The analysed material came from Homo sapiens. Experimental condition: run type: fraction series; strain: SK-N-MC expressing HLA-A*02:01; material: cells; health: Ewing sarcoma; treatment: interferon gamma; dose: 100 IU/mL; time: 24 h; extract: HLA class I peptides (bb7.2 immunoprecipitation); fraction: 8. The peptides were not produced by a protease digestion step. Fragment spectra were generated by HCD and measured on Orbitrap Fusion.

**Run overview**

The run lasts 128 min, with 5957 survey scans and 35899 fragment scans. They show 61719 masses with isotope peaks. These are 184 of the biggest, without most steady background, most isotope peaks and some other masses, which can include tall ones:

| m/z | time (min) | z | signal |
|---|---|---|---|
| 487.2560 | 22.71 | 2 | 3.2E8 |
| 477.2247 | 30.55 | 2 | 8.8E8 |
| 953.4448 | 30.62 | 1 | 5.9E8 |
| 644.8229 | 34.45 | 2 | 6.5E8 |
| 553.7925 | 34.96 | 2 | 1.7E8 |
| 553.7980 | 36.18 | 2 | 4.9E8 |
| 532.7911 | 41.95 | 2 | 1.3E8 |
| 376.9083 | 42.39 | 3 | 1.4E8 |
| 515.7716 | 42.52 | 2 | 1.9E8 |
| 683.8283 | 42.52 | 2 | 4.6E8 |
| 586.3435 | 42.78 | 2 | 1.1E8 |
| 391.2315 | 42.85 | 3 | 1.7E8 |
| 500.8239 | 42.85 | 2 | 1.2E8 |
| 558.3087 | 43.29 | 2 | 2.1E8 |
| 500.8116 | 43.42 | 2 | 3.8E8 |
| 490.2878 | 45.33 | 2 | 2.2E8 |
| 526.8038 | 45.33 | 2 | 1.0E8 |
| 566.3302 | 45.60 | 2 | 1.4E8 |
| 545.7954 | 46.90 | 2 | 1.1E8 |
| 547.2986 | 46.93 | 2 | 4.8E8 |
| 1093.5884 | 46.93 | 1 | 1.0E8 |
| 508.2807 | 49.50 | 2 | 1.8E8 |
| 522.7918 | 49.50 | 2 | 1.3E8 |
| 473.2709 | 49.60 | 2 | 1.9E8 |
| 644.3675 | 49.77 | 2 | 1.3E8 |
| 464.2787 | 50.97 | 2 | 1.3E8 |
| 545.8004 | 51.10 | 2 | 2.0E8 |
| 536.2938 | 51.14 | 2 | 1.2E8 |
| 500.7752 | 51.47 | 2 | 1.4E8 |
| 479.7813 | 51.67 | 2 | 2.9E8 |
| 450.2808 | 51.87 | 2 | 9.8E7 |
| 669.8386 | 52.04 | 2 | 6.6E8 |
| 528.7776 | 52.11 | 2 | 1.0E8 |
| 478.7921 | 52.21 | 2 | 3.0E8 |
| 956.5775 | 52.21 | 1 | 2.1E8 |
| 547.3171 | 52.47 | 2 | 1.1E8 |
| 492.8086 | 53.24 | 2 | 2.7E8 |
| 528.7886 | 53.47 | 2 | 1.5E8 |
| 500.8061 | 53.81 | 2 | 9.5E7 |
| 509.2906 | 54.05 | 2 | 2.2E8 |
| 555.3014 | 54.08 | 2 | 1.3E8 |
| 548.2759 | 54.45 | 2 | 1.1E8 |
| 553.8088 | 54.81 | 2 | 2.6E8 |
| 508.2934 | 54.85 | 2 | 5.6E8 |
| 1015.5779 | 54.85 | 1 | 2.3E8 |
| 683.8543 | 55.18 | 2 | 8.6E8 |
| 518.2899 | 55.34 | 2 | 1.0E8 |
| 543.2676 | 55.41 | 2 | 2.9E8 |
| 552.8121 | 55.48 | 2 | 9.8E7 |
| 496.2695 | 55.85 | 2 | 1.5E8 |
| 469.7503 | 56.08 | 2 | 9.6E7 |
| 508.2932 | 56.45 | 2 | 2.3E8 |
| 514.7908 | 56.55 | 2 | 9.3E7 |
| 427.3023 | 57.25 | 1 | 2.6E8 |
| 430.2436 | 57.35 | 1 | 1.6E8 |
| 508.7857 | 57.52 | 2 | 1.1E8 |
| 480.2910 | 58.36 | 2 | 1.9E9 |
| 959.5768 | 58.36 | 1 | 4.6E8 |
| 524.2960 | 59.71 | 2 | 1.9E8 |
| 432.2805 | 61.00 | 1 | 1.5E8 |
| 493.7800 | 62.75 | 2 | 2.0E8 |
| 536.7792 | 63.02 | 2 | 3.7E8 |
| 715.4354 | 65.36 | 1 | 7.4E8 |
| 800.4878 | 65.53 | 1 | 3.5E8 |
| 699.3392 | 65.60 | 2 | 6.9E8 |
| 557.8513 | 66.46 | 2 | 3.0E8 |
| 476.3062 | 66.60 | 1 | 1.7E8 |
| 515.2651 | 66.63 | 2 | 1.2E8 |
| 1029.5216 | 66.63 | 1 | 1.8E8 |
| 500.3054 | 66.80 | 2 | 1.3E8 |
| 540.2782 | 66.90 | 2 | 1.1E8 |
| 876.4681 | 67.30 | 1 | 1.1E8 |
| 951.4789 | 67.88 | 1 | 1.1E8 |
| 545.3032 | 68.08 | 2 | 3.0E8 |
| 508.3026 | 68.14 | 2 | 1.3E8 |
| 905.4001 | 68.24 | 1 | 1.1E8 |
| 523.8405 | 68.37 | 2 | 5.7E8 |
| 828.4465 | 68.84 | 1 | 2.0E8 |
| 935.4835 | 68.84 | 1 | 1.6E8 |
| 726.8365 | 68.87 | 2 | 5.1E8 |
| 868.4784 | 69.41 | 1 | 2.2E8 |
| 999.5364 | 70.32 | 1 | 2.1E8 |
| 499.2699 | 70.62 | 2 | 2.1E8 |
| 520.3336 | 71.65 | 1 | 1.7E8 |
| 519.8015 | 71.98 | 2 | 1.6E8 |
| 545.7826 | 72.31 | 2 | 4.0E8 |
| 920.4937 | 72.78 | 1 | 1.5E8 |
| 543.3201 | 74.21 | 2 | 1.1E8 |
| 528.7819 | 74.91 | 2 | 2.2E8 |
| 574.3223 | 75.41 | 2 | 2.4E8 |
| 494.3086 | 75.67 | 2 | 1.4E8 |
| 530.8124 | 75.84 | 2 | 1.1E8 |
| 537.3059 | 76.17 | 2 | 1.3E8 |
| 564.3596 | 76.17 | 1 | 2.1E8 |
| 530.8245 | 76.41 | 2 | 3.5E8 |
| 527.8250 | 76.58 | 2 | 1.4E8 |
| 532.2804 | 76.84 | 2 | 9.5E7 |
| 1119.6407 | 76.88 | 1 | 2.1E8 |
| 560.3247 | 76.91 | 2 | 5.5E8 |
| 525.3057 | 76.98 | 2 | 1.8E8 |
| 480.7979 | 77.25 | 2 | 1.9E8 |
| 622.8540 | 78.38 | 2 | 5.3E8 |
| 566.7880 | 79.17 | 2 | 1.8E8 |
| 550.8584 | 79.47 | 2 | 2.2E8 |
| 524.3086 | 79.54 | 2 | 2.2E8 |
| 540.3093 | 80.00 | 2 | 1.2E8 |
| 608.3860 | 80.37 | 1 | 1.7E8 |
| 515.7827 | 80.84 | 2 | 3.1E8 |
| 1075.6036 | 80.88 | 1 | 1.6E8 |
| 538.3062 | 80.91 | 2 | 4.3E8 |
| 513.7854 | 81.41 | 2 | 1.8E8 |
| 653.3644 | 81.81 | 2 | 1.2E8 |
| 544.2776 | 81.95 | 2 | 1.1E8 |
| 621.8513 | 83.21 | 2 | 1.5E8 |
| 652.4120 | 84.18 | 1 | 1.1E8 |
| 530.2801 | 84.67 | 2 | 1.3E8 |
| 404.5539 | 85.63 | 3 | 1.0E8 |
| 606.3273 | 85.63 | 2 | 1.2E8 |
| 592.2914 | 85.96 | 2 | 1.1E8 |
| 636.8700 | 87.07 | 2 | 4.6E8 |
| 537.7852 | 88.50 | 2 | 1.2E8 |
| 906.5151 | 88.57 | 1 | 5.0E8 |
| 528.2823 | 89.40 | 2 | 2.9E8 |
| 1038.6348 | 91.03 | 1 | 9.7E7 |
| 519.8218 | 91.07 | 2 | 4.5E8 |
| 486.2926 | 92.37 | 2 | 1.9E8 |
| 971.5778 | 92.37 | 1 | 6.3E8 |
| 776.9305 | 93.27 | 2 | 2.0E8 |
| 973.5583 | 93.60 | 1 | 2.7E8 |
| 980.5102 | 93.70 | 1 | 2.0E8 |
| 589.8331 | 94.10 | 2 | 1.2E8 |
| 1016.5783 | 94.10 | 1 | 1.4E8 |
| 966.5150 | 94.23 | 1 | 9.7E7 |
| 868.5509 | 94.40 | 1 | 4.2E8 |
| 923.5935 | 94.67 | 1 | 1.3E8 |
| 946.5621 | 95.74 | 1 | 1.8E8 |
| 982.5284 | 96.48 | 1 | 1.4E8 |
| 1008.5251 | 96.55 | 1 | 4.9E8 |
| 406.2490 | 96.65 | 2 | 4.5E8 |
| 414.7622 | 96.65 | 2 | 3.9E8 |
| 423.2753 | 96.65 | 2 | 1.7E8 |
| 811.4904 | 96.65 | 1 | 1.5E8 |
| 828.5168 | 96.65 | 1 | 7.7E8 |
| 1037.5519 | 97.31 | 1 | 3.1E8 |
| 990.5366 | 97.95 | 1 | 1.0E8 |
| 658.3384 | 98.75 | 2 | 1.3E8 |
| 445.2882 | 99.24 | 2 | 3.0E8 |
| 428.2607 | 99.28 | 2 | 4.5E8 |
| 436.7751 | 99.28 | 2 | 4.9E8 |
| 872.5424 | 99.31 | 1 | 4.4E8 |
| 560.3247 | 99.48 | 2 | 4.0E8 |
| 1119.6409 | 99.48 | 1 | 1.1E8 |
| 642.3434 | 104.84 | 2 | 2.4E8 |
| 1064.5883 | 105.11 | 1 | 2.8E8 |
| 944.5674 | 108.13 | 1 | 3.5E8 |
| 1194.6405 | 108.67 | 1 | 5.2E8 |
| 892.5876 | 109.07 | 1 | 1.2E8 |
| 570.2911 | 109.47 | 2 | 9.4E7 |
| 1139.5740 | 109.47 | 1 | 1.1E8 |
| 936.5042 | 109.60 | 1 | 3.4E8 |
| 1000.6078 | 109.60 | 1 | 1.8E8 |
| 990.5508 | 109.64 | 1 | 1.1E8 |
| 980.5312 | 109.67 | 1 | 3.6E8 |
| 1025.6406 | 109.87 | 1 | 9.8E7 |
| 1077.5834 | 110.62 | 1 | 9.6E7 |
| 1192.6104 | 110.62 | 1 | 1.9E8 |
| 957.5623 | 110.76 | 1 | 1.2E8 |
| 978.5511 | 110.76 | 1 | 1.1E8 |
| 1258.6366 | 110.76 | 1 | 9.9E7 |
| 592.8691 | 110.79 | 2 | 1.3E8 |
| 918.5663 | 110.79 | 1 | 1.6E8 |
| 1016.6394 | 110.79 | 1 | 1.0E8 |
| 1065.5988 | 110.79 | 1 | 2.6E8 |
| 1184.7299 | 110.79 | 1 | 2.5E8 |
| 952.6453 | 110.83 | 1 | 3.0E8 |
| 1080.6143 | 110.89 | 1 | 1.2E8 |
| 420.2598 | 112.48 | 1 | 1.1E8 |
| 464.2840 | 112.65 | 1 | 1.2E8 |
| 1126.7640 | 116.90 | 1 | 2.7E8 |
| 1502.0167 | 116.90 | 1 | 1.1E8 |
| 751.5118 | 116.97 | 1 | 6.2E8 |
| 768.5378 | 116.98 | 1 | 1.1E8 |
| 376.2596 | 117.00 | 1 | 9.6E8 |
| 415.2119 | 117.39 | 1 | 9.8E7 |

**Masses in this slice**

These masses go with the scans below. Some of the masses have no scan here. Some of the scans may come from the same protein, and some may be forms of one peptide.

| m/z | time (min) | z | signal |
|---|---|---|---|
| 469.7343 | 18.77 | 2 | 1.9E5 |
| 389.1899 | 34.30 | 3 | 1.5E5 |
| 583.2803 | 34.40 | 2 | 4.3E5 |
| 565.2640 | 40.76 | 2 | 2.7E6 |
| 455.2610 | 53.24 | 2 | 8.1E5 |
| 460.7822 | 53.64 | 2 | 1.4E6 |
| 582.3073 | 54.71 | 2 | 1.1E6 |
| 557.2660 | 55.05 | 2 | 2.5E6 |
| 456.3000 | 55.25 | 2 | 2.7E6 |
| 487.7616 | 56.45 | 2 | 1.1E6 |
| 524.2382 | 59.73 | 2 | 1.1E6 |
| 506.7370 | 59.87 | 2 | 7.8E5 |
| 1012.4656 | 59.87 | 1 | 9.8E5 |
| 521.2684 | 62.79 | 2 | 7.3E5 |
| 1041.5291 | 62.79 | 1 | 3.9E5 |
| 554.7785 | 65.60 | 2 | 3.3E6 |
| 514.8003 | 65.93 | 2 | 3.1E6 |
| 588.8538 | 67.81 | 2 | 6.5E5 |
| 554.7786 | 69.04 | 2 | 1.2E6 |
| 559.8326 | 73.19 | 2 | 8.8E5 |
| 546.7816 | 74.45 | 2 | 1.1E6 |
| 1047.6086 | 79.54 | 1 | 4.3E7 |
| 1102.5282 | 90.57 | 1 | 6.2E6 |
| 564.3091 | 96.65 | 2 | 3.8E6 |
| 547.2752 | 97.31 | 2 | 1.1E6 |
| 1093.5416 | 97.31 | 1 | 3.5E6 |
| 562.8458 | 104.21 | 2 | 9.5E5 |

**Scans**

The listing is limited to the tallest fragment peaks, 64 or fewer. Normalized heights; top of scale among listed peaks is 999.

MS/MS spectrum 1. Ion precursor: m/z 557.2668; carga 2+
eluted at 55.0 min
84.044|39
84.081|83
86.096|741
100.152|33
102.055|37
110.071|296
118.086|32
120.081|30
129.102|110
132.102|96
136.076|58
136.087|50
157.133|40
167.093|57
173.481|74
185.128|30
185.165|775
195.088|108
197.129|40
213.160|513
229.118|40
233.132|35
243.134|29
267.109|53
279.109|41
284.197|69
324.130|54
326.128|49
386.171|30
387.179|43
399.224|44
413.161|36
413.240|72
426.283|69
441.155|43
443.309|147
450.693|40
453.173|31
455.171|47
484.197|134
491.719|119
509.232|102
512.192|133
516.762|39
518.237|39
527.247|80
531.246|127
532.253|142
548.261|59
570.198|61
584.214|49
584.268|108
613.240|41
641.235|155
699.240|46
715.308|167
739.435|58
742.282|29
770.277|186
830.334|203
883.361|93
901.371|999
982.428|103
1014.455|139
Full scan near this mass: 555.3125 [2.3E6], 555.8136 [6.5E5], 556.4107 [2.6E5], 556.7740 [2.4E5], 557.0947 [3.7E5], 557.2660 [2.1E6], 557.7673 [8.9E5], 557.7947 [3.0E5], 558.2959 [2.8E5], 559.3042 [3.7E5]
Top hit: VLADMGHEEL
Conf.: 0.99
Peak assignments:
- 132.102: y1 +L
- 527.247: y4 +HEE
- 584.268: y5 +G
- 715.308: y6 +M
- 830.334: y7 +D
- 901.371: y8 +A
- 1014.455: y9 +L
- 213.160: b2 +VL
- 284.197: b3 +A
- 399.224: b4 +D
- 982.428: b9
- 491.719: b9^2+
- 243.134: y2-H2O
- 509.232: y4-H2O
- 883.361: y8-H2O
- 185.165: a2
- 548.261: precursor-H2O^2+
- 157.133: internal LA-CO
- 167.093: internal GH-CO
- 185.128: internal LA
- 195.088: internal GH
- 267.109: internal HE
- 324.130: internal GHE
- 326.128: internal MGH
- 441.155: internal DMGH
- 453.173: internal GHEE
- 455.171: internal MGHE
- 84.044: imm. E-H2O
- 86.096: imm. L/I
- 102.055: imm. E
- 110.071: imm. H

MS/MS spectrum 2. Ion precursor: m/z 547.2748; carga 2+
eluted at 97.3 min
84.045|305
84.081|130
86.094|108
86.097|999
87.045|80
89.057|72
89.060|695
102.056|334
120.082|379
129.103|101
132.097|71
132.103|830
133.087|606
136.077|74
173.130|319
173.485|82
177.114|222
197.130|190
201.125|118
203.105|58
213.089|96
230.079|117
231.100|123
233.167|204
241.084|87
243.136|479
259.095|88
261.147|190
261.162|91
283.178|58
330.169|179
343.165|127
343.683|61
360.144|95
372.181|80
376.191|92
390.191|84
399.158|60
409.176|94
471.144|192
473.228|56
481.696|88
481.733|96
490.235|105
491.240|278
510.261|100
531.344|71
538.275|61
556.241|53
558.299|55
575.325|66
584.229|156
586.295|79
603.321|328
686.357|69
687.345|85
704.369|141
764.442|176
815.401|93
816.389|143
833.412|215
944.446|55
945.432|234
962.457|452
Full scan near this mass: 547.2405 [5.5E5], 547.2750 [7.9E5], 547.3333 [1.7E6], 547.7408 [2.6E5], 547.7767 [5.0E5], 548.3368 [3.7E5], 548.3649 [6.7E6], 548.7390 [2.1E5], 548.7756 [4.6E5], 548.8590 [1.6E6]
Top hit: FLDNLTEEL
Conf.: 0.98
Peak assignments:
- 132.103: y1 +L
- 261.147: y2 +E
- 390.191: y3 +E
- 491.240: y4 +T
- 261.162: b2 +FL
- 376.191: b3 +D
- 490.235: b4 +N
- 603.321: b5 +L
- 704.369: b6 +T
- 833.412: b7 +E
- 962.457: b8 +E
- 243.136: y2-H2O
- 372.181: y3-H2O
- 473.228: y4-H2O
- 586.295: b5-NH3
- 686.357: b6-H2O
- 687.345: b6-NH3
- 815.401: b7-H2O
- 816.389: b7-NH3
- 944.446: b8-H2O
- 945.432: b8-NH3
- 233.167: a2
- 575.325: a5
- 538.275: precursor-H2O^2+
- 203.105: internal TE-CO
- 213.089: internal TE-H2O
- 230.079: internal DN
- 231.100: internal TE
- 241.084: internal EE-H2O
- 259.095: internal EE
- 343.165: internal LDN
- 360.144: internal TEE
- 84.045: imm. E-H2O
- 86.097: imm. L/I
- 102.056: imm. E
- 120.082: imm. F

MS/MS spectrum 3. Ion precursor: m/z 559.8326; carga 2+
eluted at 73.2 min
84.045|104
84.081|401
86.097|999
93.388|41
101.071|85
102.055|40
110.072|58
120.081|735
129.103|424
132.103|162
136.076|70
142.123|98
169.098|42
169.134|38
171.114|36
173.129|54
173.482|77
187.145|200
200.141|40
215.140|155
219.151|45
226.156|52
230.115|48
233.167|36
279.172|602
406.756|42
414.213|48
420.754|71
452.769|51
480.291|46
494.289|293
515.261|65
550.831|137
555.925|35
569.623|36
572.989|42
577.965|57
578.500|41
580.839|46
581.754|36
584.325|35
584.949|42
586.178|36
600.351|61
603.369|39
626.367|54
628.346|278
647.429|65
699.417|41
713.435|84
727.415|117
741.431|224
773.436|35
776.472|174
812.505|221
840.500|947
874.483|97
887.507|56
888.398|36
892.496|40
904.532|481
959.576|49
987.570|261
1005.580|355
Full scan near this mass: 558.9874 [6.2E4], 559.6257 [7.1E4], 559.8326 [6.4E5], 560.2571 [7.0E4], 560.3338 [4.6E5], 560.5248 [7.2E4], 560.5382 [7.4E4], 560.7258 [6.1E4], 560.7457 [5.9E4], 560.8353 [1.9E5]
Top hit: ITQERIVFL
Conf.: 0.99
Peak assignments:
- 132.103: y1 +L
- 279.172: y2 +F
- 647.429: y5 +RIV
- 776.472: y6 +E
- 904.532: y7 +Q
- 452.769: y7^2+
- 1005.580: y8 +T
- 215.140: b2 +IT
- 628.346: b5 +QER
- 741.431: b6 +I
- 840.500: b7 +V
- 420.754: b7^2+
- 987.570: b8 +F
- 494.289: b8^2+
- 887.507: y7-NH3
- 187.145: a2
- 600.351: a5
- 713.435: a6
- 812.505: a7
- 959.576: a8
- 550.831: precursor-H2O^2+
- 230.115: internal TQ
- 414.213: internal QER
- 515.261: internal TQER
- 84.045: imm. E-H2O
- 86.097: imm. L/I
- 101.071: imm. Q
- 102.055: imm. E
- 120.081: imm. F

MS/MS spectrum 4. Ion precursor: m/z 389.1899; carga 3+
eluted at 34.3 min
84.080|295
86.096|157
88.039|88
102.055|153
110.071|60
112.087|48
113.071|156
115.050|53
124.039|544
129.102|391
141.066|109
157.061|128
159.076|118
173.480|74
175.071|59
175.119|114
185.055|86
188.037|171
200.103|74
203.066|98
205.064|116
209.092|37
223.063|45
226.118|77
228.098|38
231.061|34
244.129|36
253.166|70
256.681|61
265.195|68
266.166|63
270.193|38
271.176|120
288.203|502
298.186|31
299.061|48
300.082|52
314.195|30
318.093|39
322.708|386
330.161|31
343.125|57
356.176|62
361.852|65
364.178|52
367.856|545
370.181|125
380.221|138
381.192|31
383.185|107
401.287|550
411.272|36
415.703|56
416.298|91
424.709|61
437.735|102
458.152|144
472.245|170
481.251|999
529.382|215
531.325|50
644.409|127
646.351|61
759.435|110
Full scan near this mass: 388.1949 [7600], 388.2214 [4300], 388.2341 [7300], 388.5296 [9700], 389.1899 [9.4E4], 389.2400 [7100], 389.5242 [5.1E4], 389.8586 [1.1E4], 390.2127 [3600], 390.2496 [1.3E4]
Top hit: GM[+15.9949]SDDDKIRL
Conf.: 0.99
Peak assignments:
- 288.203: y2 +RL
- 401.287: y3 +I
- 529.382: y4 +K
- 265.195: y4^2+
- 644.409: y5 +D
- 322.708: y5^2+
- 759.435: y6 +D
- 380.221: y6^2+
- 437.735: y7^2+ +D
- 481.251: y8^2+ +S
- 370.181: y9^3+ +M[+15.9949]
- 205.064: b2 +GM[+15.9949]
- 270.193: y2-H2O
- 271.176: y2-NH3
- 256.681: y4-NH3^2+
- 314.195: y5-NH3^2+
- 472.245: y8-H2O^2+
- 141.066: b2-CH4SO
- 228.098: b3-CH4SO
- 343.125: b4-CH4SO
- 458.152: b5-CH4SO
- 367.856: precursor-CH4SO^3+
- 383.185: precursor-H2O^3+
- 175.071: internal SD-CO
- 185.055: internal SD-H2O
- 203.066: internal SD
- 231.061: internal DD
- 244.129: internal DK
- 300.082: internal SDD-H2O
- 318.093: internal SDD
- 84.080: imm. K-NH3
- 86.096: imm. L/I
- 88.039: imm. D
- 112.087: imm. R-NH3

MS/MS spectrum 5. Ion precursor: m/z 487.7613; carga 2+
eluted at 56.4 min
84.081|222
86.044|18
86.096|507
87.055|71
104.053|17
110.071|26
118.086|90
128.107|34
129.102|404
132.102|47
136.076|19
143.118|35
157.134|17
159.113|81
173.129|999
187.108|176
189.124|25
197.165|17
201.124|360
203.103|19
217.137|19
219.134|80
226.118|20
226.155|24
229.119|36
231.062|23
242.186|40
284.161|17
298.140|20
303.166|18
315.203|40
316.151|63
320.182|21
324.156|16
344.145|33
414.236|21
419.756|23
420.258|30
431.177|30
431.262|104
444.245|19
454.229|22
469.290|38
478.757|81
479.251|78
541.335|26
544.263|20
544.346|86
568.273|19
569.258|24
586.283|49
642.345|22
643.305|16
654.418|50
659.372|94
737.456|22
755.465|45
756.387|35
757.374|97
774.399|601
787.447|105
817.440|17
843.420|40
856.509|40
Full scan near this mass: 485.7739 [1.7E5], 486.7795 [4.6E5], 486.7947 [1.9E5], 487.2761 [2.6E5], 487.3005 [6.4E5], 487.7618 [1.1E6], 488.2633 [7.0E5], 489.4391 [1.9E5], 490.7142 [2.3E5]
Top hit: SLDDLKNGI
Conf.: 0.99
Peak assignments:
- 132.102: y1 +I
- 189.124: y2 +G
- 303.166: y3 +N
- 431.262: y4 +K
- 544.346: y5 +L
- 659.372: y6 +D
- 774.399: y7 +D
- 444.245: y8^2+ +L
- 201.124: b2 +SL
- 316.151: b3 +D
- 431.177: b4 +D
- 544.263: b5 +L
- 843.420: b8 +KNG
- 414.236: y4-NH3
- 642.345: y6-NH3
- 756.387: y7-H2O
- 757.374: y7-NH3
- 298.140: b3-H2O
- 173.129: a2
- 478.757: precursor-H2O^2+
- 479.251: precursor-NH3^2+
- 229.119: internal LD
- 231.062: internal DD
- 242.186: internal LK
- 344.145: internal LDD
- 84.081: imm. K-NH3
- 86.096: imm. L/I
- 87.055: imm. N

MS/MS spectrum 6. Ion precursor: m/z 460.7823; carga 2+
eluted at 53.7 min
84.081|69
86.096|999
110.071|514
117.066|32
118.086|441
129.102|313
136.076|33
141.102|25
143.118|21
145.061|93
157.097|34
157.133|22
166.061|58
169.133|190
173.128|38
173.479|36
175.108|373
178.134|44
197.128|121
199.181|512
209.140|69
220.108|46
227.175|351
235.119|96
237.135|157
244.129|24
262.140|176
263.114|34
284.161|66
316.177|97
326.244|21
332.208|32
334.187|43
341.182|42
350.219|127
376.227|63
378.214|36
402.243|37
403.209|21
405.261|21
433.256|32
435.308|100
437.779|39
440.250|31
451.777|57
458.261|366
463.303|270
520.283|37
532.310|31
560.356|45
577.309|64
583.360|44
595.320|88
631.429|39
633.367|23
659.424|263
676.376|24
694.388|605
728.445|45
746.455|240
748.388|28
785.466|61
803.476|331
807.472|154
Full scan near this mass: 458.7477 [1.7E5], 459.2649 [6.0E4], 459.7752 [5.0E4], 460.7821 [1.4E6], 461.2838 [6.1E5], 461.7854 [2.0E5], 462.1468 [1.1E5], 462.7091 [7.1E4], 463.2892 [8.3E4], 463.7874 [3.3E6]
Top hit: LLVHPVSGV
Conf.: 0.99
Peak assignments:
- 118.086: y1 +V
- 175.108: y2 +G
- 262.140: y3 +S
- 458.261: y5 +PV
- 595.320: y6 +H
- 694.388: y7 +V
- 807.472: y8 +L
- 227.175: b2 +LL
- 326.244: b3 +V
- 463.303: b4 +H
- 560.356: b5 +P
- 659.424: b6 +V
- 746.455: b7 +S
- 803.476: b8 +G
- 402.243: b8^2+
- 157.097: y2-H2O
- 244.129: y3-H2O
- 440.250: y5-H2O
- 577.309: y6-H2O
- 676.376: y7-H2O
- 728.445: b7-H2O
- 785.466: b8-H2O
- 199.181: a2
- 435.308: a4
- 631.429: a6
- 451.777: precursor-H2O^2+
- 117.066: internal SG-CO
- 145.061: internal SG
- 169.133: internal PV-CO
- 197.128: internal PV
- 209.140: internal VH-CO
- 235.119: internal HP
- 237.135: internal VH
- 284.161: internal PVS
- 334.187: internal VHP
- 341.182: internal PVSG
- 350.219: internal LVH
- 433.256: internal VHPV
- 86.096: imm. L/I
- 110.071: imm. H

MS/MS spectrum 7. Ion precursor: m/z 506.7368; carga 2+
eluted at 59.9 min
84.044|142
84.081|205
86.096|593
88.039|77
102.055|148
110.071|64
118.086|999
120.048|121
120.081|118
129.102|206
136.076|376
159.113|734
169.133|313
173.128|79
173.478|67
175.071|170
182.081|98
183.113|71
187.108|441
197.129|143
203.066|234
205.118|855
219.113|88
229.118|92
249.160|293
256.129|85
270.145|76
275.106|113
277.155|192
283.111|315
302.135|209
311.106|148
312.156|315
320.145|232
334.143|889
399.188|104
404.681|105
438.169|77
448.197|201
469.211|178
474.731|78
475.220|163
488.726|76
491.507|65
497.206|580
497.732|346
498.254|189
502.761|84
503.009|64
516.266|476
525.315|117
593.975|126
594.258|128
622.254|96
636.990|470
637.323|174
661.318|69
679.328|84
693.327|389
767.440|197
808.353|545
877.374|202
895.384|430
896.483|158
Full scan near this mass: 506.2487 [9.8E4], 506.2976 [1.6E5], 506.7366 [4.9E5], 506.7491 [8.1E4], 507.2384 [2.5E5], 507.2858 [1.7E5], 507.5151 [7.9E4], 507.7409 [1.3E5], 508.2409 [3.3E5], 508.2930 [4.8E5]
Top hit: SVM[+15.9949]YPVDSV
Conf.: 0.99
Peak assignments:
- 118.086: y1 +V
- 205.118: y2 +S
- 320.145: y3 +D
- 516.266: y5 +PV
- 679.328: y6 +Y
- 187.108: b2 +SV
- 334.143: b3 +M[+15.9949]
- 497.206: b4 +Y
- 594.258: b5 +P
- 693.327: b6 +V
- 808.353: b7 +D
- 895.384: b8 +S
- 302.135: y3-H2O
- 498.254: y5-H2O
- 661.318: y6-H2O
- 270.145: b3-CH4SO
- 877.374: b8-H2O
- 159.113: a2
- 469.211: a4
- 497.732: precursor-H2O^2+
- 169.133: internal PV-CO
- 175.071: internal DS-CO
- 197.129: internal PV
- 203.066: internal DS
- 283.111: internal M[+15.9949]Y-CO
- 311.106: internal M[+15.9949]Y
- 312.156: internal PVD
- 399.188: internal PVDS
- 475.220: internal YPVD
- 88.039: imm. D
- 136.076: imm. Y

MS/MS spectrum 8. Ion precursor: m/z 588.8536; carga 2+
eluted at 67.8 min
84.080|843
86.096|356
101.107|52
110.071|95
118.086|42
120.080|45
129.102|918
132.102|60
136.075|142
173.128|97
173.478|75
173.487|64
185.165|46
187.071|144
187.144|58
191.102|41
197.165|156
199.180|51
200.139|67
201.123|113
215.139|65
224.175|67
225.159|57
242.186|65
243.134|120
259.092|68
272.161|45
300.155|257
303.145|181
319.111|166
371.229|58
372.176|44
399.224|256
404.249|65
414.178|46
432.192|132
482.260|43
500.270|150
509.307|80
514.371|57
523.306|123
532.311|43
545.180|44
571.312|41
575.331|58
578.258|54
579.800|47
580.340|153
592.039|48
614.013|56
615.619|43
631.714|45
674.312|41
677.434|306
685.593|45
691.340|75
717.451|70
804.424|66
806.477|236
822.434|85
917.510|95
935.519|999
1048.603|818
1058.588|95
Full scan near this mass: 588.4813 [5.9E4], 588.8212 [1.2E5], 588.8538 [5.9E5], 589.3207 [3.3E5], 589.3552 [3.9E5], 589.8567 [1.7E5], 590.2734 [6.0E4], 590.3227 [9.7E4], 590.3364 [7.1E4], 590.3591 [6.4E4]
Top hit: KLEEYRLLL
Conf.: 0.99
Peak assignments:
- 132.102: y1 +L
- 514.371: y4 +RLL
- 677.434: y5 +Y
- 806.477: y6 +E
- 935.519: y7 +E
- 1048.603: y8 +L
- 242.186: b2 +KL
- 371.229: b3 +E
- 500.270: b4 +E
- 523.306: b8^2+
- 917.510: y7-H2O
- 224.175: b2-H2O
- 225.159: b2-NH3
- 482.260: b4-H2O
- 101.107: a1
- 580.340: precursor-NH3^2+
- 215.139: internal LE-CO
- 243.134: internal LE
- 259.092: internal EE
- 372.176: internal LEE
- 578.258: internal EEYR
- 84.080: imm. K-NH3
- 86.096: imm. L/I
- 136.075: imm. Y

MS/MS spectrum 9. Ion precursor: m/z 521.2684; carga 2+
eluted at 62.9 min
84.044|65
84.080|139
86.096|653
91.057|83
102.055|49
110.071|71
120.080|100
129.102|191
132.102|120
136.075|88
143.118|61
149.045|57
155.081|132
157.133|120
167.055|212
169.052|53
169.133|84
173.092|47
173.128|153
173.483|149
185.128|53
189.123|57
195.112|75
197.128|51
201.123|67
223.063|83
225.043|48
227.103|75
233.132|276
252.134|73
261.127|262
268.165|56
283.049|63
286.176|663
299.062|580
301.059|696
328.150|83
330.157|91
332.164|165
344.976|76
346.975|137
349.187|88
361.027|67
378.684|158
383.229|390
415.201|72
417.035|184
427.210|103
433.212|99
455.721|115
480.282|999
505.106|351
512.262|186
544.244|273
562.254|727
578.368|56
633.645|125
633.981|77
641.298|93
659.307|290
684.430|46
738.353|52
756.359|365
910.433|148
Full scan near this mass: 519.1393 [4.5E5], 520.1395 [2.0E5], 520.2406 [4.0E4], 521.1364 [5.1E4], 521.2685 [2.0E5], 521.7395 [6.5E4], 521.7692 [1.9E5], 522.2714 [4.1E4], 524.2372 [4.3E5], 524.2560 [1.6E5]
Top hit: M[+15.9949]LATEPPPGI
Conf.: 0.99
Peak assignments:
- 132.102: y1 +I
- 189.123: y2 +G
- 286.176: y3 +P
- 383.229: y4 +P
- 480.282: y5 +P
- 261.127: b2 +M[+15.9949]L
- 332.164: b3 +A
- 433.212: b4 +T
- 562.254: b5 +E
- 659.307: b6 +P
- 756.359: b7 +P
- 910.433: b9 +PG
- 268.165: y3-H2O
- 197.128: b2-CH4SO
- 415.201: b4-H2O
- 544.244: b5-H2O
- 641.298: b6-H2O
- 738.353: b7-H2O
- 233.132: a2
- 512.262: precursor-H2O^2+
- 155.081: internal PG
- 157.133: internal LA-CO
- 173.092: internal AT
- 185.128: internal LA
- 195.112: internal PP
- 227.103: internal EP
- 252.134: internal PPG
- 328.150: internal TEP
- 349.187: internal PPPG
- 84.044: imm. E-H2O
- 86.096: imm. L/I
- 102.055: imm. E

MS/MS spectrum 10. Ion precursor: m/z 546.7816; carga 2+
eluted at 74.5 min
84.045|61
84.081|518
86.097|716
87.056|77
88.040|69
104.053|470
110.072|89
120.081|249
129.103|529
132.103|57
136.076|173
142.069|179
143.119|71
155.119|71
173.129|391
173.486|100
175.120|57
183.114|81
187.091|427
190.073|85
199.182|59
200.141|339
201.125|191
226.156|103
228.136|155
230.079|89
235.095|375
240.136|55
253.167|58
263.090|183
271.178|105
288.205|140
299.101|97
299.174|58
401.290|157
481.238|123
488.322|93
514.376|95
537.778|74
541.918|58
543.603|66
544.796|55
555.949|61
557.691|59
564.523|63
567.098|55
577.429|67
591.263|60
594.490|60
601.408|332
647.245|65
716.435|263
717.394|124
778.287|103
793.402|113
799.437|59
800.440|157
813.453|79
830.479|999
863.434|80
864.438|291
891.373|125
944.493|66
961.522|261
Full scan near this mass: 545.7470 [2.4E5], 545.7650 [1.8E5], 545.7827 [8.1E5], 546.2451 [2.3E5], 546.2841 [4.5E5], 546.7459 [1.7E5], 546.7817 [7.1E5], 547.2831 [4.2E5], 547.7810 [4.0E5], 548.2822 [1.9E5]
Top hit: MMNDSILRL
Conf.: 0.99
Peak assignments:
- 132.103: y1 +L
- 288.205: y2 +R
- 401.290: y3 +L
- 514.376: y4 +I
- 601.408: y5 +S
- 716.435: y6 +D
- 830.479: y7 +N
- 961.522: y8 +M
- 263.090: b2 +MM
- 481.238: b8^2+
- 271.178: y2-NH3
- 813.453: y7-NH3
- 944.493: y8-NH3
- 235.095: a2
- 537.778: precursor-H2O^2+
- 173.129: internal SI-CO
- 183.114: internal SI-H2O
- 201.125: internal SI
- 230.079: internal ND
- 86.097: imm. L/I
- 87.056: imm. N
- 88.040: imm. D
- 104.053: imm. M

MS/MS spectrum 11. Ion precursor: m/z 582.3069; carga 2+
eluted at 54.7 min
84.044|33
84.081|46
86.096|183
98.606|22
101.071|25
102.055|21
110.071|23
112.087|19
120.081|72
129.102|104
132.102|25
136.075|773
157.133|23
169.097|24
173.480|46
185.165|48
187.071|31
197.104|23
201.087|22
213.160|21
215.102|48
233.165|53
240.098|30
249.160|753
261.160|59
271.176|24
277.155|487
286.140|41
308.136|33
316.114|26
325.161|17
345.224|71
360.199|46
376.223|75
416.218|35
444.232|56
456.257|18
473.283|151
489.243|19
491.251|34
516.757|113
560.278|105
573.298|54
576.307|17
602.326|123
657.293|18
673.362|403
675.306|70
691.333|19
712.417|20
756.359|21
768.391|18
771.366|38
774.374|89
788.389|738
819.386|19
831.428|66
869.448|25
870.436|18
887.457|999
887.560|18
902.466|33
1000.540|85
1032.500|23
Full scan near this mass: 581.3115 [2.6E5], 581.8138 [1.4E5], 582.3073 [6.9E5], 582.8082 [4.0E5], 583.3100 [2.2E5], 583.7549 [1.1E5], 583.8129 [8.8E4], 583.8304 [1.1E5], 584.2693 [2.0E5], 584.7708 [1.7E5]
Top hit: YLVDAEQGRL
Conf.: 0.99
Peak assignments:
- 132.102: y1 +L
- 345.224: y3 +GR
- 473.283: y4 +Q
- 602.326: y5 +E
- 673.362: y6 +A
- 788.389: y7 +D
- 887.457: y8 +V
- 444.232: y8^2+
- 1000.540: y9 +L
- 277.155: b2 +YL
- 376.223: b3 +V
- 491.251: b4 +D
- 691.333: b6 +AE
- 819.386: b7 +Q
- 1032.500: b9 +GR
- 516.757: b9^2+
- 271.176: y2-NH3
- 456.257: y4-NH3
- 771.366: y7-NH3
- 869.448: y8-H2O
- 870.436: y8-NH3
- 249.160: a2
- 573.298: precursor-H2O^2+
- 185.165: internal LV-CO
- 187.071: internal DA
- 201.087: internal AE
- 213.160: internal LV
- 215.102: internal VD
- 286.140: internal VDA
- 316.114: internal DAE
- 84.044: imm. E-H2O
- 86.096: imm. L/I
- 101.071: imm. Q
- 102.055: imm. E
- 112.087: imm. R-NH3
- 136.075: imm. Y

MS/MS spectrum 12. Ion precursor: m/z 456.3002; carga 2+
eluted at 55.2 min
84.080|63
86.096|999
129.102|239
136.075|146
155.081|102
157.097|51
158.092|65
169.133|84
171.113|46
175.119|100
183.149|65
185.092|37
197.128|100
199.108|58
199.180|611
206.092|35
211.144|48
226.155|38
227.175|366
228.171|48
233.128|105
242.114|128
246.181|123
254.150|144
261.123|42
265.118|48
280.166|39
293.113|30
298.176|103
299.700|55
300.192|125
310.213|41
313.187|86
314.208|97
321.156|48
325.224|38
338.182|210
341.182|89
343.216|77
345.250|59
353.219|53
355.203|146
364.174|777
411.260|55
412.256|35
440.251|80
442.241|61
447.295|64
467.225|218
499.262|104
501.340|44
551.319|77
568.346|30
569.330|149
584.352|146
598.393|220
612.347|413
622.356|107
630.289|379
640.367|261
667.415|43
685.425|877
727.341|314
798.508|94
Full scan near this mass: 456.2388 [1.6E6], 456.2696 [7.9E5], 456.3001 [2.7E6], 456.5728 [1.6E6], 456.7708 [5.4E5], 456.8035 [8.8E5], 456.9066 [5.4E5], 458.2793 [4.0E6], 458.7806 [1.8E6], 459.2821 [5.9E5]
Top hit: IISPGVVKV
Conf.: 0.99
Peak assignments:
- 246.181: y2 +KV
- 345.250: y3 +V
- 501.340: y5 +GV
- 598.393: y6 +P
- 299.700: y6^2+
- 685.425: y7 +S
- 343.216: y7^2+
- 798.508: y8 +I
- 227.175: b2 +II
- 314.208: b3 +S
- 411.260: b4 +P
- 228.171: y2-H2O
- 667.415: y7-H2O
- 199.180: a2
- 447.295: precursor-H2O^2+
- 242.114: internal SPG
- 254.150: internal PGV
- 280.166: internal ISP-H2O
- 298.176: internal ISP
- 341.182: internal SPGV
- 353.219: internal PGVV
- 84.080: imm. K-NH3
- 86.096: imm. L/I

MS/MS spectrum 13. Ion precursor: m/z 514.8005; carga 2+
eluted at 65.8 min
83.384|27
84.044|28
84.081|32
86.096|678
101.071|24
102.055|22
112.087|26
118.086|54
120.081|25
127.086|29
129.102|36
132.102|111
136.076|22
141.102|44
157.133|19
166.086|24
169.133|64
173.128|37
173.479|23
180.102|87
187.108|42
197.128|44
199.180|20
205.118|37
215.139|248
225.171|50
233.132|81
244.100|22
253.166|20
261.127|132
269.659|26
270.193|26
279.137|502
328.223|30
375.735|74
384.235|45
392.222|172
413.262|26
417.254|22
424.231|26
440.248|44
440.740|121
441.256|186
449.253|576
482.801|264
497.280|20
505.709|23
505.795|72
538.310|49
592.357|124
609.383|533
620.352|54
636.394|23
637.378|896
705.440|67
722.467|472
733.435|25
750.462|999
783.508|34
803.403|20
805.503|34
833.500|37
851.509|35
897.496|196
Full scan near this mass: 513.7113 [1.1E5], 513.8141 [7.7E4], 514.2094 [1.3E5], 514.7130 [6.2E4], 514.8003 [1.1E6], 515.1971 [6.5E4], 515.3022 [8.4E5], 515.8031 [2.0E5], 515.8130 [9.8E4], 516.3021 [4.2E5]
Top hit: RLNGPVIM[+15.9949]L
Conf.: 0.99
Peak assignments:
- 132.102: y1 +L
- 279.137: y2 +M[+15.9949]
- 392.222: y3 +I
- 270.193: b2 +RL
- 384.235: b3 +N
- 441.256: b4 +G
- 538.310: b5 +P
- 269.659: b5^2+
- 637.378: b6 +V
- 750.462: b7 +I
- 375.735: b7^2+
- 897.496: b8 +M[+15.9949]
- 449.253: b8^2+
- 215.139: y2-CH4SO
- 261.127: y2-H2O
- 328.223: y3-CH4SO
- 253.166: b2-NH3
- 424.231: b4-NH3
- 620.352: b6-NH3
- 733.435: b7-NH3
- 833.500: b8-CH4SO
- 440.248: b8-H2O^2+
- 440.740: b8-NH3^2+
- 413.262: a4
- 609.383: a6
- 722.467: a7
- 482.801: precursor-CH4SO^2+
- 505.795: precursor-H2O^2+
- 169.133: internal PV-CO
- 197.128: internal PV
- 86.096: imm. L/I
- 112.087: imm. R-NH3

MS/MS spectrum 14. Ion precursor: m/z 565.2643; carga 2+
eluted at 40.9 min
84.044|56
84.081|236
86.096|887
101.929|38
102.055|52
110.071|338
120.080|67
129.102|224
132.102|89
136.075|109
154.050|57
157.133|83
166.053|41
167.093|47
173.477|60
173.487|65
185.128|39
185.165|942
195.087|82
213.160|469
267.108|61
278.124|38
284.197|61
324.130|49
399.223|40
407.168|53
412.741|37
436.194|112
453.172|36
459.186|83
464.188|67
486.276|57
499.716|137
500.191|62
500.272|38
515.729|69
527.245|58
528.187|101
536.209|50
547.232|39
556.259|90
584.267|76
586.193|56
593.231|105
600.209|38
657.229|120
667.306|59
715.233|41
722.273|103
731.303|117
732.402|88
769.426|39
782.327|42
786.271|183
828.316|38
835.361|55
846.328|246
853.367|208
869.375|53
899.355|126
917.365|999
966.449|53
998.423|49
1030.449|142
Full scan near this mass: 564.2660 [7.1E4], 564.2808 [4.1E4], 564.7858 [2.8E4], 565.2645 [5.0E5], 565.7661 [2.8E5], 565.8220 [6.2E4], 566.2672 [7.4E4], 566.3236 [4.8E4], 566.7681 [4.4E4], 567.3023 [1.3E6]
Against scan 1, this peptide measures about 16.00 Da heavier. The peaks in common include scan 1's b2, b3, b4, y1, y4 and y5. Shifted by that mass, divided by the ion's charge: scan 1's b9 to 998.423, b9^2+ to 499.716, y6 to 731.303, y7 to 846.328, y8 to 917.365.
Top hit: VLADM[+15.9949]GHEEL
Conf.: 0.99
Peak assignments:
- 132.102: y1 +L
- 527.245: y4 +HEE
- 584.267: y5 +G
- 731.303: y6 +M[+15.9949]
- 846.328: y7 +D
- 917.365: y8 +A
- 459.186: y8^2+
- 1030.449: y9 +L
- 515.729: y9^2+
- 213.160: b2 +VL
- 284.197: b3 +A
- 399.223: b4 +D
- 869.375: b8
- 998.423: b9 +E
- 499.716: b9^2+
- 667.306: y6-CH4SO
- 782.327: y7-CH4SO
- 828.316: y7-H2O
- 853.367: y8-CH4SO
- 899.355: y8-H2O
- 966.449: y9-CH4SO
- 185.165: a2
- 556.259: precursor-H2O^2+
- 157.133: internal LA-CO
- 167.093: internal GH-CO
- 185.128: internal LA
- 195.087: internal GH
- 267.108: internal HE
- 324.130: internal GHE
- 453.172: internal GHEE
- 84.044: imm. E-H2O
- 86.096: imm. L/I
- 102.055: imm. E
- 110.071: imm. H

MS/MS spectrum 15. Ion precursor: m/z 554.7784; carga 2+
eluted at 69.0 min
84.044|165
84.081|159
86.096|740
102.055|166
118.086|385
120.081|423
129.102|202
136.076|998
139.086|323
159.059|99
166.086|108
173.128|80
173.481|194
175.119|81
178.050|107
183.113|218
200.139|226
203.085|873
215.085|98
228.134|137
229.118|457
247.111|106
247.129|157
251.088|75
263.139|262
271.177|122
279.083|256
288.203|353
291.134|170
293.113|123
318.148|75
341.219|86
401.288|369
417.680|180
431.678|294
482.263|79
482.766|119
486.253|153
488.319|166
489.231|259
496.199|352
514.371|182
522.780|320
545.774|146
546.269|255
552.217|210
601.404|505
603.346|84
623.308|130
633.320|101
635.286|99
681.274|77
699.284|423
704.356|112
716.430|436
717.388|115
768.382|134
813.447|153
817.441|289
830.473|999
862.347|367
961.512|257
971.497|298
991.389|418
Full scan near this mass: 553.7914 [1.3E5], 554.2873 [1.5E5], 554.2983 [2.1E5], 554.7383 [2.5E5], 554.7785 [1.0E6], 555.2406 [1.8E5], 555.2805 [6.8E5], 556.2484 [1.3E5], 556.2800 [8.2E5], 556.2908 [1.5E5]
Compared with scan 10, this peptide measures about 15.99 Da heavier. Recurring here: scan 10's y2, y3, y4, y5, y6, y7 and y8. Shifted by that mass, divided by the ion's charge: scan 10's b2 to 279.083, b8^2+ to 489.231.
Top hit: M[+15.9949]MNDSILRL
Conf.: 0.95
Peak assignments:
- 288.203: y2 +RL
- 401.288: y3 +L
- 514.371: y4 +I
- 601.404: y5 +S
- 716.430: y6 +D
- 830.473: y7 +N
- 961.512: y8 +M
- 279.083: b2 +M[+15.9949]M
- 489.231: b8^2+
- 271.177: y2-NH3
- 813.447: y7-NH3
- 215.085: b2-CH4SO
- 251.088: a2
- 522.780: precursor-CH4SO^2+
- 545.774: precursor-H2O^2+
- 546.269: precursor-NH3^2+
- 86.096: imm. L/I

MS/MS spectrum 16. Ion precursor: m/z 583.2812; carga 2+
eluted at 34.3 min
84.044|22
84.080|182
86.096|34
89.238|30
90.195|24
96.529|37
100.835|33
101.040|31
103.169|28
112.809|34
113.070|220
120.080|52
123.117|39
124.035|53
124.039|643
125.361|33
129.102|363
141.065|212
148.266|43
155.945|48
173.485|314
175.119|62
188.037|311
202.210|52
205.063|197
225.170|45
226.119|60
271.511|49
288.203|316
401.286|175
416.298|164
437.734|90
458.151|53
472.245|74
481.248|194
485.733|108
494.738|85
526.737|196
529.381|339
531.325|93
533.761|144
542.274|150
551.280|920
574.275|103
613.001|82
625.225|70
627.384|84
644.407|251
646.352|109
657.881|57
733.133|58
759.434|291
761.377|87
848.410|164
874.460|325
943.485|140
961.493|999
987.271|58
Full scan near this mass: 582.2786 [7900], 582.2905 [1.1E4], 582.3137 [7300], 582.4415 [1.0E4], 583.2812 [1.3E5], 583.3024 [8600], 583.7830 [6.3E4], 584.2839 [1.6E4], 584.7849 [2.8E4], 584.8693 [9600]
Same neutral mass as scan 4, in a different charge state and at about the same time. The peaks in common include scan 4's b2, y2, y3, y4, y5, y6, y7^2+ and y8^2+.
Top hit: GM[+15.9949]SDDDKIRL
Conf.: 0.99
Peak assignments:
- 288.203: y2 +RL
- 401.286: y3 +I
- 529.381: y4 +K
- 644.407: y5 +D
- 759.434: y6 +D
- 874.460: y7 +D
- 437.734: y7^2+
- 961.493: y8 +S
- 481.248: y8^2+
- 205.063: b2 +GM[+15.9949]
- 627.384: y5-NH3
- 943.485: y8-H2O
- 472.245: y8-H2O^2+
- 141.065: b2-CH4SO
- 458.151: b5-CH4SO
- 551.280: precursor-CH4SO^2+
- 574.275: precursor-H2O^2+
- 84.080: imm. K-NH3
- 86.096: imm. L/I

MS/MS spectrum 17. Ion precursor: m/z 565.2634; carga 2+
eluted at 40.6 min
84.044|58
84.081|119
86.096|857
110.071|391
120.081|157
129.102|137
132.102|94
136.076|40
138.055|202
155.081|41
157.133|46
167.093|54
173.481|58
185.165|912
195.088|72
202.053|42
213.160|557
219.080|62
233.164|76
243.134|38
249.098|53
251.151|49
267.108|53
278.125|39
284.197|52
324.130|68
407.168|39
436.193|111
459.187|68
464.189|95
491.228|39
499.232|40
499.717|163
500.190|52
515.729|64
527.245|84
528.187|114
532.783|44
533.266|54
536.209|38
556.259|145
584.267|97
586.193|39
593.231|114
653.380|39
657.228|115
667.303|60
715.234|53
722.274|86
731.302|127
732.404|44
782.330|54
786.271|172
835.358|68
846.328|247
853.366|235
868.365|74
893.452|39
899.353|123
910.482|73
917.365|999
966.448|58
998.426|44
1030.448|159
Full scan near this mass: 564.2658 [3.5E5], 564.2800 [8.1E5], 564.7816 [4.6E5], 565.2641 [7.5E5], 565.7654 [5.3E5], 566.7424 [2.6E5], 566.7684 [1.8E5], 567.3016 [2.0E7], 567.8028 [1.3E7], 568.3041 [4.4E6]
Same precursor as scan 14 and at about the same time. The peaks in common include scan 14's y4, y5, y6, y7, y8, y8^2+, y9 and y9^2+.
Top hit: VLADM[+15.9949]GHEEL
Conf.: 0.99
Peak assignments:
- 132.102: y1 +L
- 527.245: y4 +HEE
- 584.267: y5 +G
- 731.302: y6 +M[+15.9949]
- 846.328: y7 +D
- 917.365: y8 +A
- 459.187: y8^2+
- 1030.448: y9 +L
- 515.729: y9^2+
- 213.160: b2 +VL
- 284.197: b3 +A
- 998.426: b9
- 499.717: b9^2+
- 243.134: y2-H2O
- 667.303: y6-CH4SO
- 782.330: y7-CH4SO
- 853.366: y8-CH4SO
- 899.353: y8-H2O
- 966.448: y9-CH4SO
- 185.165: a2
- 533.266: precursor-CH4SO^2+
- 556.259: precursor-H2O^2+
- 167.093: internal GH-CO
- 195.088: internal GH
- 249.098: internal HE-H2O
- 267.108: internal HE
- 324.130: internal GHE
- 84.044: imm. E-H2O
- 86.096: imm. L/I
- 110.071: imm. H

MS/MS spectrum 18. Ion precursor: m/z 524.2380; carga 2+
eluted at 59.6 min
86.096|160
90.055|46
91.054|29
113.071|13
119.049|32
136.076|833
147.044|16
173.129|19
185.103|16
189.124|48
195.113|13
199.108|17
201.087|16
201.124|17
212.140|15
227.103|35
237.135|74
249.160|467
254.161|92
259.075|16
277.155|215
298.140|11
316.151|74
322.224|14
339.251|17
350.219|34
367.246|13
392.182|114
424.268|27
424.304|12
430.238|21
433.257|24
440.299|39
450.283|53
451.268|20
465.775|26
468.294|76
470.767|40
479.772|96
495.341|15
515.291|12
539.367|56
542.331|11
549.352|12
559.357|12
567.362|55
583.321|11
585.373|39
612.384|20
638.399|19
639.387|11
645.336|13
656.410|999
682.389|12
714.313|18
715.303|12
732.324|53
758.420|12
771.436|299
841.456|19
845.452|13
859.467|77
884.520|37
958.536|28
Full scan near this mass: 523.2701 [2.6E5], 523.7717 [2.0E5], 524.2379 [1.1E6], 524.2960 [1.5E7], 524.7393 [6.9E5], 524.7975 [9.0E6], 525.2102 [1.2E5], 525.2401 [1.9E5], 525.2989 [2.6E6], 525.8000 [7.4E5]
Top hit: no reliable match

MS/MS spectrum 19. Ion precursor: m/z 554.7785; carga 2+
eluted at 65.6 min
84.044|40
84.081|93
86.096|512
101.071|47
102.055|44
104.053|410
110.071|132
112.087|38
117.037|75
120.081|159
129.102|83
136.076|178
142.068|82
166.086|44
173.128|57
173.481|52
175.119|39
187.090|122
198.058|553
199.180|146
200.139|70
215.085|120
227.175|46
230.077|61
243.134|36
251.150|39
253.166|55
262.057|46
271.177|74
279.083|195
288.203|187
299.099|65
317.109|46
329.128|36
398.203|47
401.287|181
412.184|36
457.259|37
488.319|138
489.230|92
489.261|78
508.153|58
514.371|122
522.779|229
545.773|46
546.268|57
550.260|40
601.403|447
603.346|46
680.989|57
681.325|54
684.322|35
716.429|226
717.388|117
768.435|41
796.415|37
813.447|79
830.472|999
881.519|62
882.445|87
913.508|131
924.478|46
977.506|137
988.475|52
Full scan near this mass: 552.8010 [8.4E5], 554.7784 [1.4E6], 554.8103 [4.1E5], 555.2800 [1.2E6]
The same precursor as scan 15, but 3 min earlier. A modification may sit on another residue here, which would move the fragments between the two sites. Recurring here: scan 15's b2, b8^2+, y2, y3, y4, y5, y6 and y7.
Top hit: MM[+15.9949]NDSILRL
Conf.: 0.98
Peak assignments:
- 288.203: y2 +RL
- 401.287: y3 +L
- 514.371: y4 +I
- 601.403: y5 +S
- 716.429: y6 +D
- 830.472: y7 +N
- 977.506: y8 +M[+15.9949]
- 489.261: y8^2+
- 279.083: b2 +MM[+15.9949]
- 508.153: b4 +ND
- 489.230: b8^2+
- 271.177: y2-NH3
- 813.447: y7-NH3
- 913.508: y8-CH4SO
- 457.259: y8-CH4SO^2+
- 215.085: b2-CH4SO
- 329.128: b3-CH4SO
- 522.779: precursor-CH4SO^2+
- 545.773: precursor-H2O^2+
- 546.268: precursor-NH3^2+
- 199.180: internal IL-CO
- 227.175: internal IL
- 230.077: internal ND
- 299.099: internal NDS-H2O
- 317.109: internal NDS
- 86.096: imm. L/I
- 104.053: imm. M
- 112.087: imm. R-NH3

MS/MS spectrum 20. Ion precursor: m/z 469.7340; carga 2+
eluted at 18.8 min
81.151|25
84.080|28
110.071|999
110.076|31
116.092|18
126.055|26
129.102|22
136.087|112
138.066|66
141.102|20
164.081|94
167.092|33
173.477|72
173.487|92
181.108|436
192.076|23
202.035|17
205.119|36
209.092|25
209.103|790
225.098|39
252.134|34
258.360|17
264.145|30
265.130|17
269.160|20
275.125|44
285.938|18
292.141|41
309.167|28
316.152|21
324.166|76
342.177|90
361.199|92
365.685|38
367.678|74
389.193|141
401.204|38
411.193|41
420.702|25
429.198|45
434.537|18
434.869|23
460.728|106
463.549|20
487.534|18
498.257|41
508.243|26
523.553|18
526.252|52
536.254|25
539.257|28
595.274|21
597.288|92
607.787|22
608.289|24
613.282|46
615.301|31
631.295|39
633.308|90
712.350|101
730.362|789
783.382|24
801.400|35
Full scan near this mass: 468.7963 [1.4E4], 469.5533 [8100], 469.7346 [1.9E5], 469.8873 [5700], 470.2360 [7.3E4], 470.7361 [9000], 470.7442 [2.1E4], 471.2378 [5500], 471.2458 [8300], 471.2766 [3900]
Top hit: HAPPGHHSV
Conf.: 0.99
Peak assignments:
- 205.119: y2 +SV
- 342.177: y3 +H
- 536.254: y5 +GH
- 633.308: y6 +P
- 730.362: y7 +P
- 365.685: y7^2+
- 801.400: y8 +A
- 401.204: y8^2+
- 209.103: b2 +HA
- 597.288: b6
- 367.678: b7^2+ +H
- 411.193: b8^2+ +S
- 324.166: y3-H2O
- 615.301: y6-H2O
- 712.350: y7-H2O
- 783.382: y8-H2O
- 181.108: a2
- 460.728: precursor-H2O^2+
- 225.098: internal HS
- 252.134: internal PPG
- 275.125: internal HH
- 292.141: internal PGH
- 389.193: internal PPGH
- 429.198: internal PGHH
- 526.252: internal PPGHH
- 613.282: internal PPGHHS
- 110.071: imm. H

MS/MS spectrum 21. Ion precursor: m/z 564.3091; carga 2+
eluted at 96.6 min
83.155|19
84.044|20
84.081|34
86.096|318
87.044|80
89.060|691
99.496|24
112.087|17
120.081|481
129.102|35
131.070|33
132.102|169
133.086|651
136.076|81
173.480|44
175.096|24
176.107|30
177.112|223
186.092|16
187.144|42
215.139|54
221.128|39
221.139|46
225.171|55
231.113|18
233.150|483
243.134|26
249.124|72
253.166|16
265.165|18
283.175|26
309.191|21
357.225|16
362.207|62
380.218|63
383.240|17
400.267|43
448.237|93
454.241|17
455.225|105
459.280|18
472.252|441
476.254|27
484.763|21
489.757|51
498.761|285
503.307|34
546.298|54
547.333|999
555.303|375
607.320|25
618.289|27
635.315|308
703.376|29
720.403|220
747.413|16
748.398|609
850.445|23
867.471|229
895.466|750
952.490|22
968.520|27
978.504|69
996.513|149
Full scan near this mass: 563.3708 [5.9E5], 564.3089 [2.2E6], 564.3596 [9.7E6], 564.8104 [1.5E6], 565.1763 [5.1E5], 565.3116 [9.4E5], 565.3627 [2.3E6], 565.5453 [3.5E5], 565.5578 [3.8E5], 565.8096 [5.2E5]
Top hit: RLSDYLFTL
Conf.: 0.99
Peak assignments:
- 132.102: y1 +L
- 233.150: y2 +T
- 380.218: y3 +F
- 357.225: b3 +RLS
- 472.252: b4 +D
- 635.315: b5 +Y
- 748.398: b6 +L
- 895.466: b7 +F
- 448.237: b7^2+
- 996.513: b8 +T
- 498.761: b8^2+
- 215.139: y2-H2O
- 362.207: y3-H2O
- 253.166: b2-NH3
- 454.241: b4-H2O
- 455.225: b4-NH3
- 618.289: b5-NH3
- 978.504: b8-H2O
- 489.757: b8-H2O^2+
- 607.320: a5
- 720.403: a6
- 867.471: a7
- 968.520: a8
- 555.303: precursor-H2O^2+
- 221.128: internal FT-CO
- 231.113: internal FT-H2O
- 249.124: internal FT
- 86.096: imm. L/I
- 112.087: imm. R-NH3
- 120.081: imm. F
- 136.076: imm. Y

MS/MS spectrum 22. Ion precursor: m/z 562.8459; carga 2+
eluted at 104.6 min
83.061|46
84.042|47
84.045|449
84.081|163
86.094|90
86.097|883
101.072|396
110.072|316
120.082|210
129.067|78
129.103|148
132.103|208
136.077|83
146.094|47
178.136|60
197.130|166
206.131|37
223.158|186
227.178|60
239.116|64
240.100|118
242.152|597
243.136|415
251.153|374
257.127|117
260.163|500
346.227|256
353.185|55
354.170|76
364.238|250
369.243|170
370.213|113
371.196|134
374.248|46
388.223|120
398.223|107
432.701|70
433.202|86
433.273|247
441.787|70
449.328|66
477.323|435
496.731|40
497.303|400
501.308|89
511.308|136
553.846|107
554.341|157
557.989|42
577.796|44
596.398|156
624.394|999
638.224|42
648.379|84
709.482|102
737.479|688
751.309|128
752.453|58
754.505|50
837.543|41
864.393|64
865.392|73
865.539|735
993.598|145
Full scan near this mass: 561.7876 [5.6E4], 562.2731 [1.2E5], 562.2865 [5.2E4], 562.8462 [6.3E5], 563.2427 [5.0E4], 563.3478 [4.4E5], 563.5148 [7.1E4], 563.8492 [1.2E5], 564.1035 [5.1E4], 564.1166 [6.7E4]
Top hit: HLLLFLQQL
Conf.: 0.99
Peak assignments:
- 132.103: y1 +L
- 260.163: y2 +Q
- 388.223: y3 +Q
- 501.308: y4 +L
- 648.379: y5 +F
- 251.153: b2 +HL
- 364.238: b3 +L
- 477.323: b4 +L
- 624.394: b5 +F
- 737.479: b6 +L
- 369.243: b6^2+
- 865.539: b7 +Q
- 433.273: b7^2+
- 993.598: b8 +Q
- 497.303: b8^2+
- 242.152: y2-H2O
- 243.136: y2-NH3
- 370.213: y3-H2O
- 371.196: y3-NH3
- 346.227: b3-H2O
- 223.158: a2
- 449.328: a4
- 596.398: a5
- 709.482: a6
- 837.543: a7
- 553.846: precursor-H2O^2+
- 554.341: precursor-NH3^2+
- 227.178: internal LL
- 257.127: internal QQ
- 374.248: internal LLF
- 84.045: imm. Q-NH3
- 86.097: imm. L/I
- 101.072: imm. Q
- 110.072: imm. H
- 120.082: imm. F

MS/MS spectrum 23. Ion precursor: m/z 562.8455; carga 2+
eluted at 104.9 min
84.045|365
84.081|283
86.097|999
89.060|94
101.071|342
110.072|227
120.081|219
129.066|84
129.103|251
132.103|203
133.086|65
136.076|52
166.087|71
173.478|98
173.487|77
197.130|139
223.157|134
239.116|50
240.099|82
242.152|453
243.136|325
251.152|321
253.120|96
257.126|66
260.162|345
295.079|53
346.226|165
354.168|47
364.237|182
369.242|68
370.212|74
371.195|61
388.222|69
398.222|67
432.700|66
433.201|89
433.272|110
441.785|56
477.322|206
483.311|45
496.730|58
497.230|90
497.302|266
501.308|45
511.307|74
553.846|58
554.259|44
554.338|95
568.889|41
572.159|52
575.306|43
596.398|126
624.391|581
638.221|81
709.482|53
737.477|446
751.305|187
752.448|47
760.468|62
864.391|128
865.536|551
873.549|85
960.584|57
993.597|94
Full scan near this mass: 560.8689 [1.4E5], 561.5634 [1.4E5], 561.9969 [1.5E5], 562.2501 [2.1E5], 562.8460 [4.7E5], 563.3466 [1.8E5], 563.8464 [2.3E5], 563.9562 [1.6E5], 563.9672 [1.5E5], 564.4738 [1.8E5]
Same precursor as scan 22 and at about the same time. The peaks in common include that scan's b7, b7^2+, b8, b8^2+, y1, y2, y3 and y4.
Top hit: HLLLFLQQL
Conf.: 0.99
Peak assignments:
- 132.103: y1 +L
- 260.162: y2 +Q
- 388.222: y3 +Q
- 501.308: y4 +L
- 251.152: b2 +HL
- 364.237: b3 +L
- 477.322: b4 +L
- 624.391: b5 +F
- 737.477: b6 +L
- 369.242: b6^2+
- 865.536: b7 +Q
- 433.272: b7^2+
- 993.597: b8 +Q
- 497.302: b8^2+
- 242.152: y2-H2O
- 243.136: y2-NH3
- 370.212: y3-H2O
- 371.195: y3-NH3
- 346.226: b3-H2O
- 223.157: a2
- 596.398: a5
- 709.482: a6
- 553.846: precursor-H2O^2+
- 554.338: precursor-NH3^2+
- 257.126: internal QQ
- 84.045: imm. Q-NH3
- 86.097: imm. L/I
- 101.071: imm. Q
- 110.072: imm. H
- 120.081: imm. F

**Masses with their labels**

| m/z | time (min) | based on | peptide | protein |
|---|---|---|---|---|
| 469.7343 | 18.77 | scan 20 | HAPPGHHSV | TNKS |
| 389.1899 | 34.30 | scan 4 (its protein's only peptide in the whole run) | GM[+15.9949]SDDDKIRL | COG2 (rests on one peptide) |
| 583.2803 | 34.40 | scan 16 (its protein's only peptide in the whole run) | GM[+15.9949]SDDDKIRL | COG2 (rests on one peptide) |
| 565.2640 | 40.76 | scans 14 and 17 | VLADM[+15.9949]GHEEL | TNKS |
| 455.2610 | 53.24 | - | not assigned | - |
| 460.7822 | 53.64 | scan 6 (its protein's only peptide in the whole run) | LLVHPVSGV | FZD6 (rests on one peptide) |
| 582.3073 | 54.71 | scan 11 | YLVDAEQGRL | EMC1 |
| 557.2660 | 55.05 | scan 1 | VLADMGHEEL | TNKS |
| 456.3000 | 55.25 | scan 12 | IISPGVVKV | GALNT13 |
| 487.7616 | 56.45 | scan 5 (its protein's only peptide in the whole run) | SLDDLKNGI | VPS13A (rests on one peptide) |
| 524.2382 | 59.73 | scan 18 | not assigned | - |
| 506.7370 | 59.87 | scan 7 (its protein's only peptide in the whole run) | SVM[+15.9949]YPVDSV | SLC25A37 (rests on one peptide) |
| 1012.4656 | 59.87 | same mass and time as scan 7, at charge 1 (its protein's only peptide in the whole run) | SVM[+15.9949]YPVDSV | SLC25A37 (rests on one peptide) |
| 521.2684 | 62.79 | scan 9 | M[+15.9949]LATEPPPGI | UBE2T |
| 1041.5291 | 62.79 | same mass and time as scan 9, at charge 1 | M[+15.9949]LATEPPPGI | UBE2T |
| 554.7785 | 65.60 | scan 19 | MM[+15.9949]NDSILRL | RIGI |
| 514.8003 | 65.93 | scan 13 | RLNGPVIM[+15.9949]L | GALNT13 |
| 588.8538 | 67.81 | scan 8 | KLEEYRLLL | RIGI |
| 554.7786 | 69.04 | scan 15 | M[+15.9949]MNDSILRL | RIGI |
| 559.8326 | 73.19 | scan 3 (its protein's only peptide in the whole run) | ITQERIVFL | SMG9 (rests on one peptide) |
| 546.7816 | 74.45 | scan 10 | MMNDSILRL | RIGI |
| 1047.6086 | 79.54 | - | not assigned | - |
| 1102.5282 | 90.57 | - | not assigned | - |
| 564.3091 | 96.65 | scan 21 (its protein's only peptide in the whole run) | RLSDYLFTL | MMAB (rests on one peptide) |
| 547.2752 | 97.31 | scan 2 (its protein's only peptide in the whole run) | FLDNLTEEL | NOL10 (rests on one peptide) |
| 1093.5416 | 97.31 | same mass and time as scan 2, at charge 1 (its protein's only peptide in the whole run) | FLDNLTEEL | NOL10 (rests on one peptide) |
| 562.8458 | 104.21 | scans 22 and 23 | HLLLFLQQL | EMC1 |

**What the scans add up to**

- Scans 1, 14, 17 and 20: 2 peptides of Poly [ADP-ribose] polymerase tankyrase-1 (TNKS, O95271). These scans cover residues 1056-1065 and 1270-1278 of its 1327 residues.
- Scans 8, 10, 15 and 19: 2 peptides of Antiviral innate immune response receptor RIG-I (RIGI, O95786). These scans cover residues 99-107 and 760-768 of its 925 residues.
- Scans 11, 22 and 23: 2 peptides of ER membrane protein complex subunit 1 (EMC1, Q8N766). These scans cover residues 428-436 and 672-681 of its 993 residues.
- Scans 12 and 13: 2 peptides of Polypeptide N-acetylgalactosaminyltransferase 13 (GALNT13, Q8IUC8). These scans cover residues 382-390 and 486-494 of its 556 residues.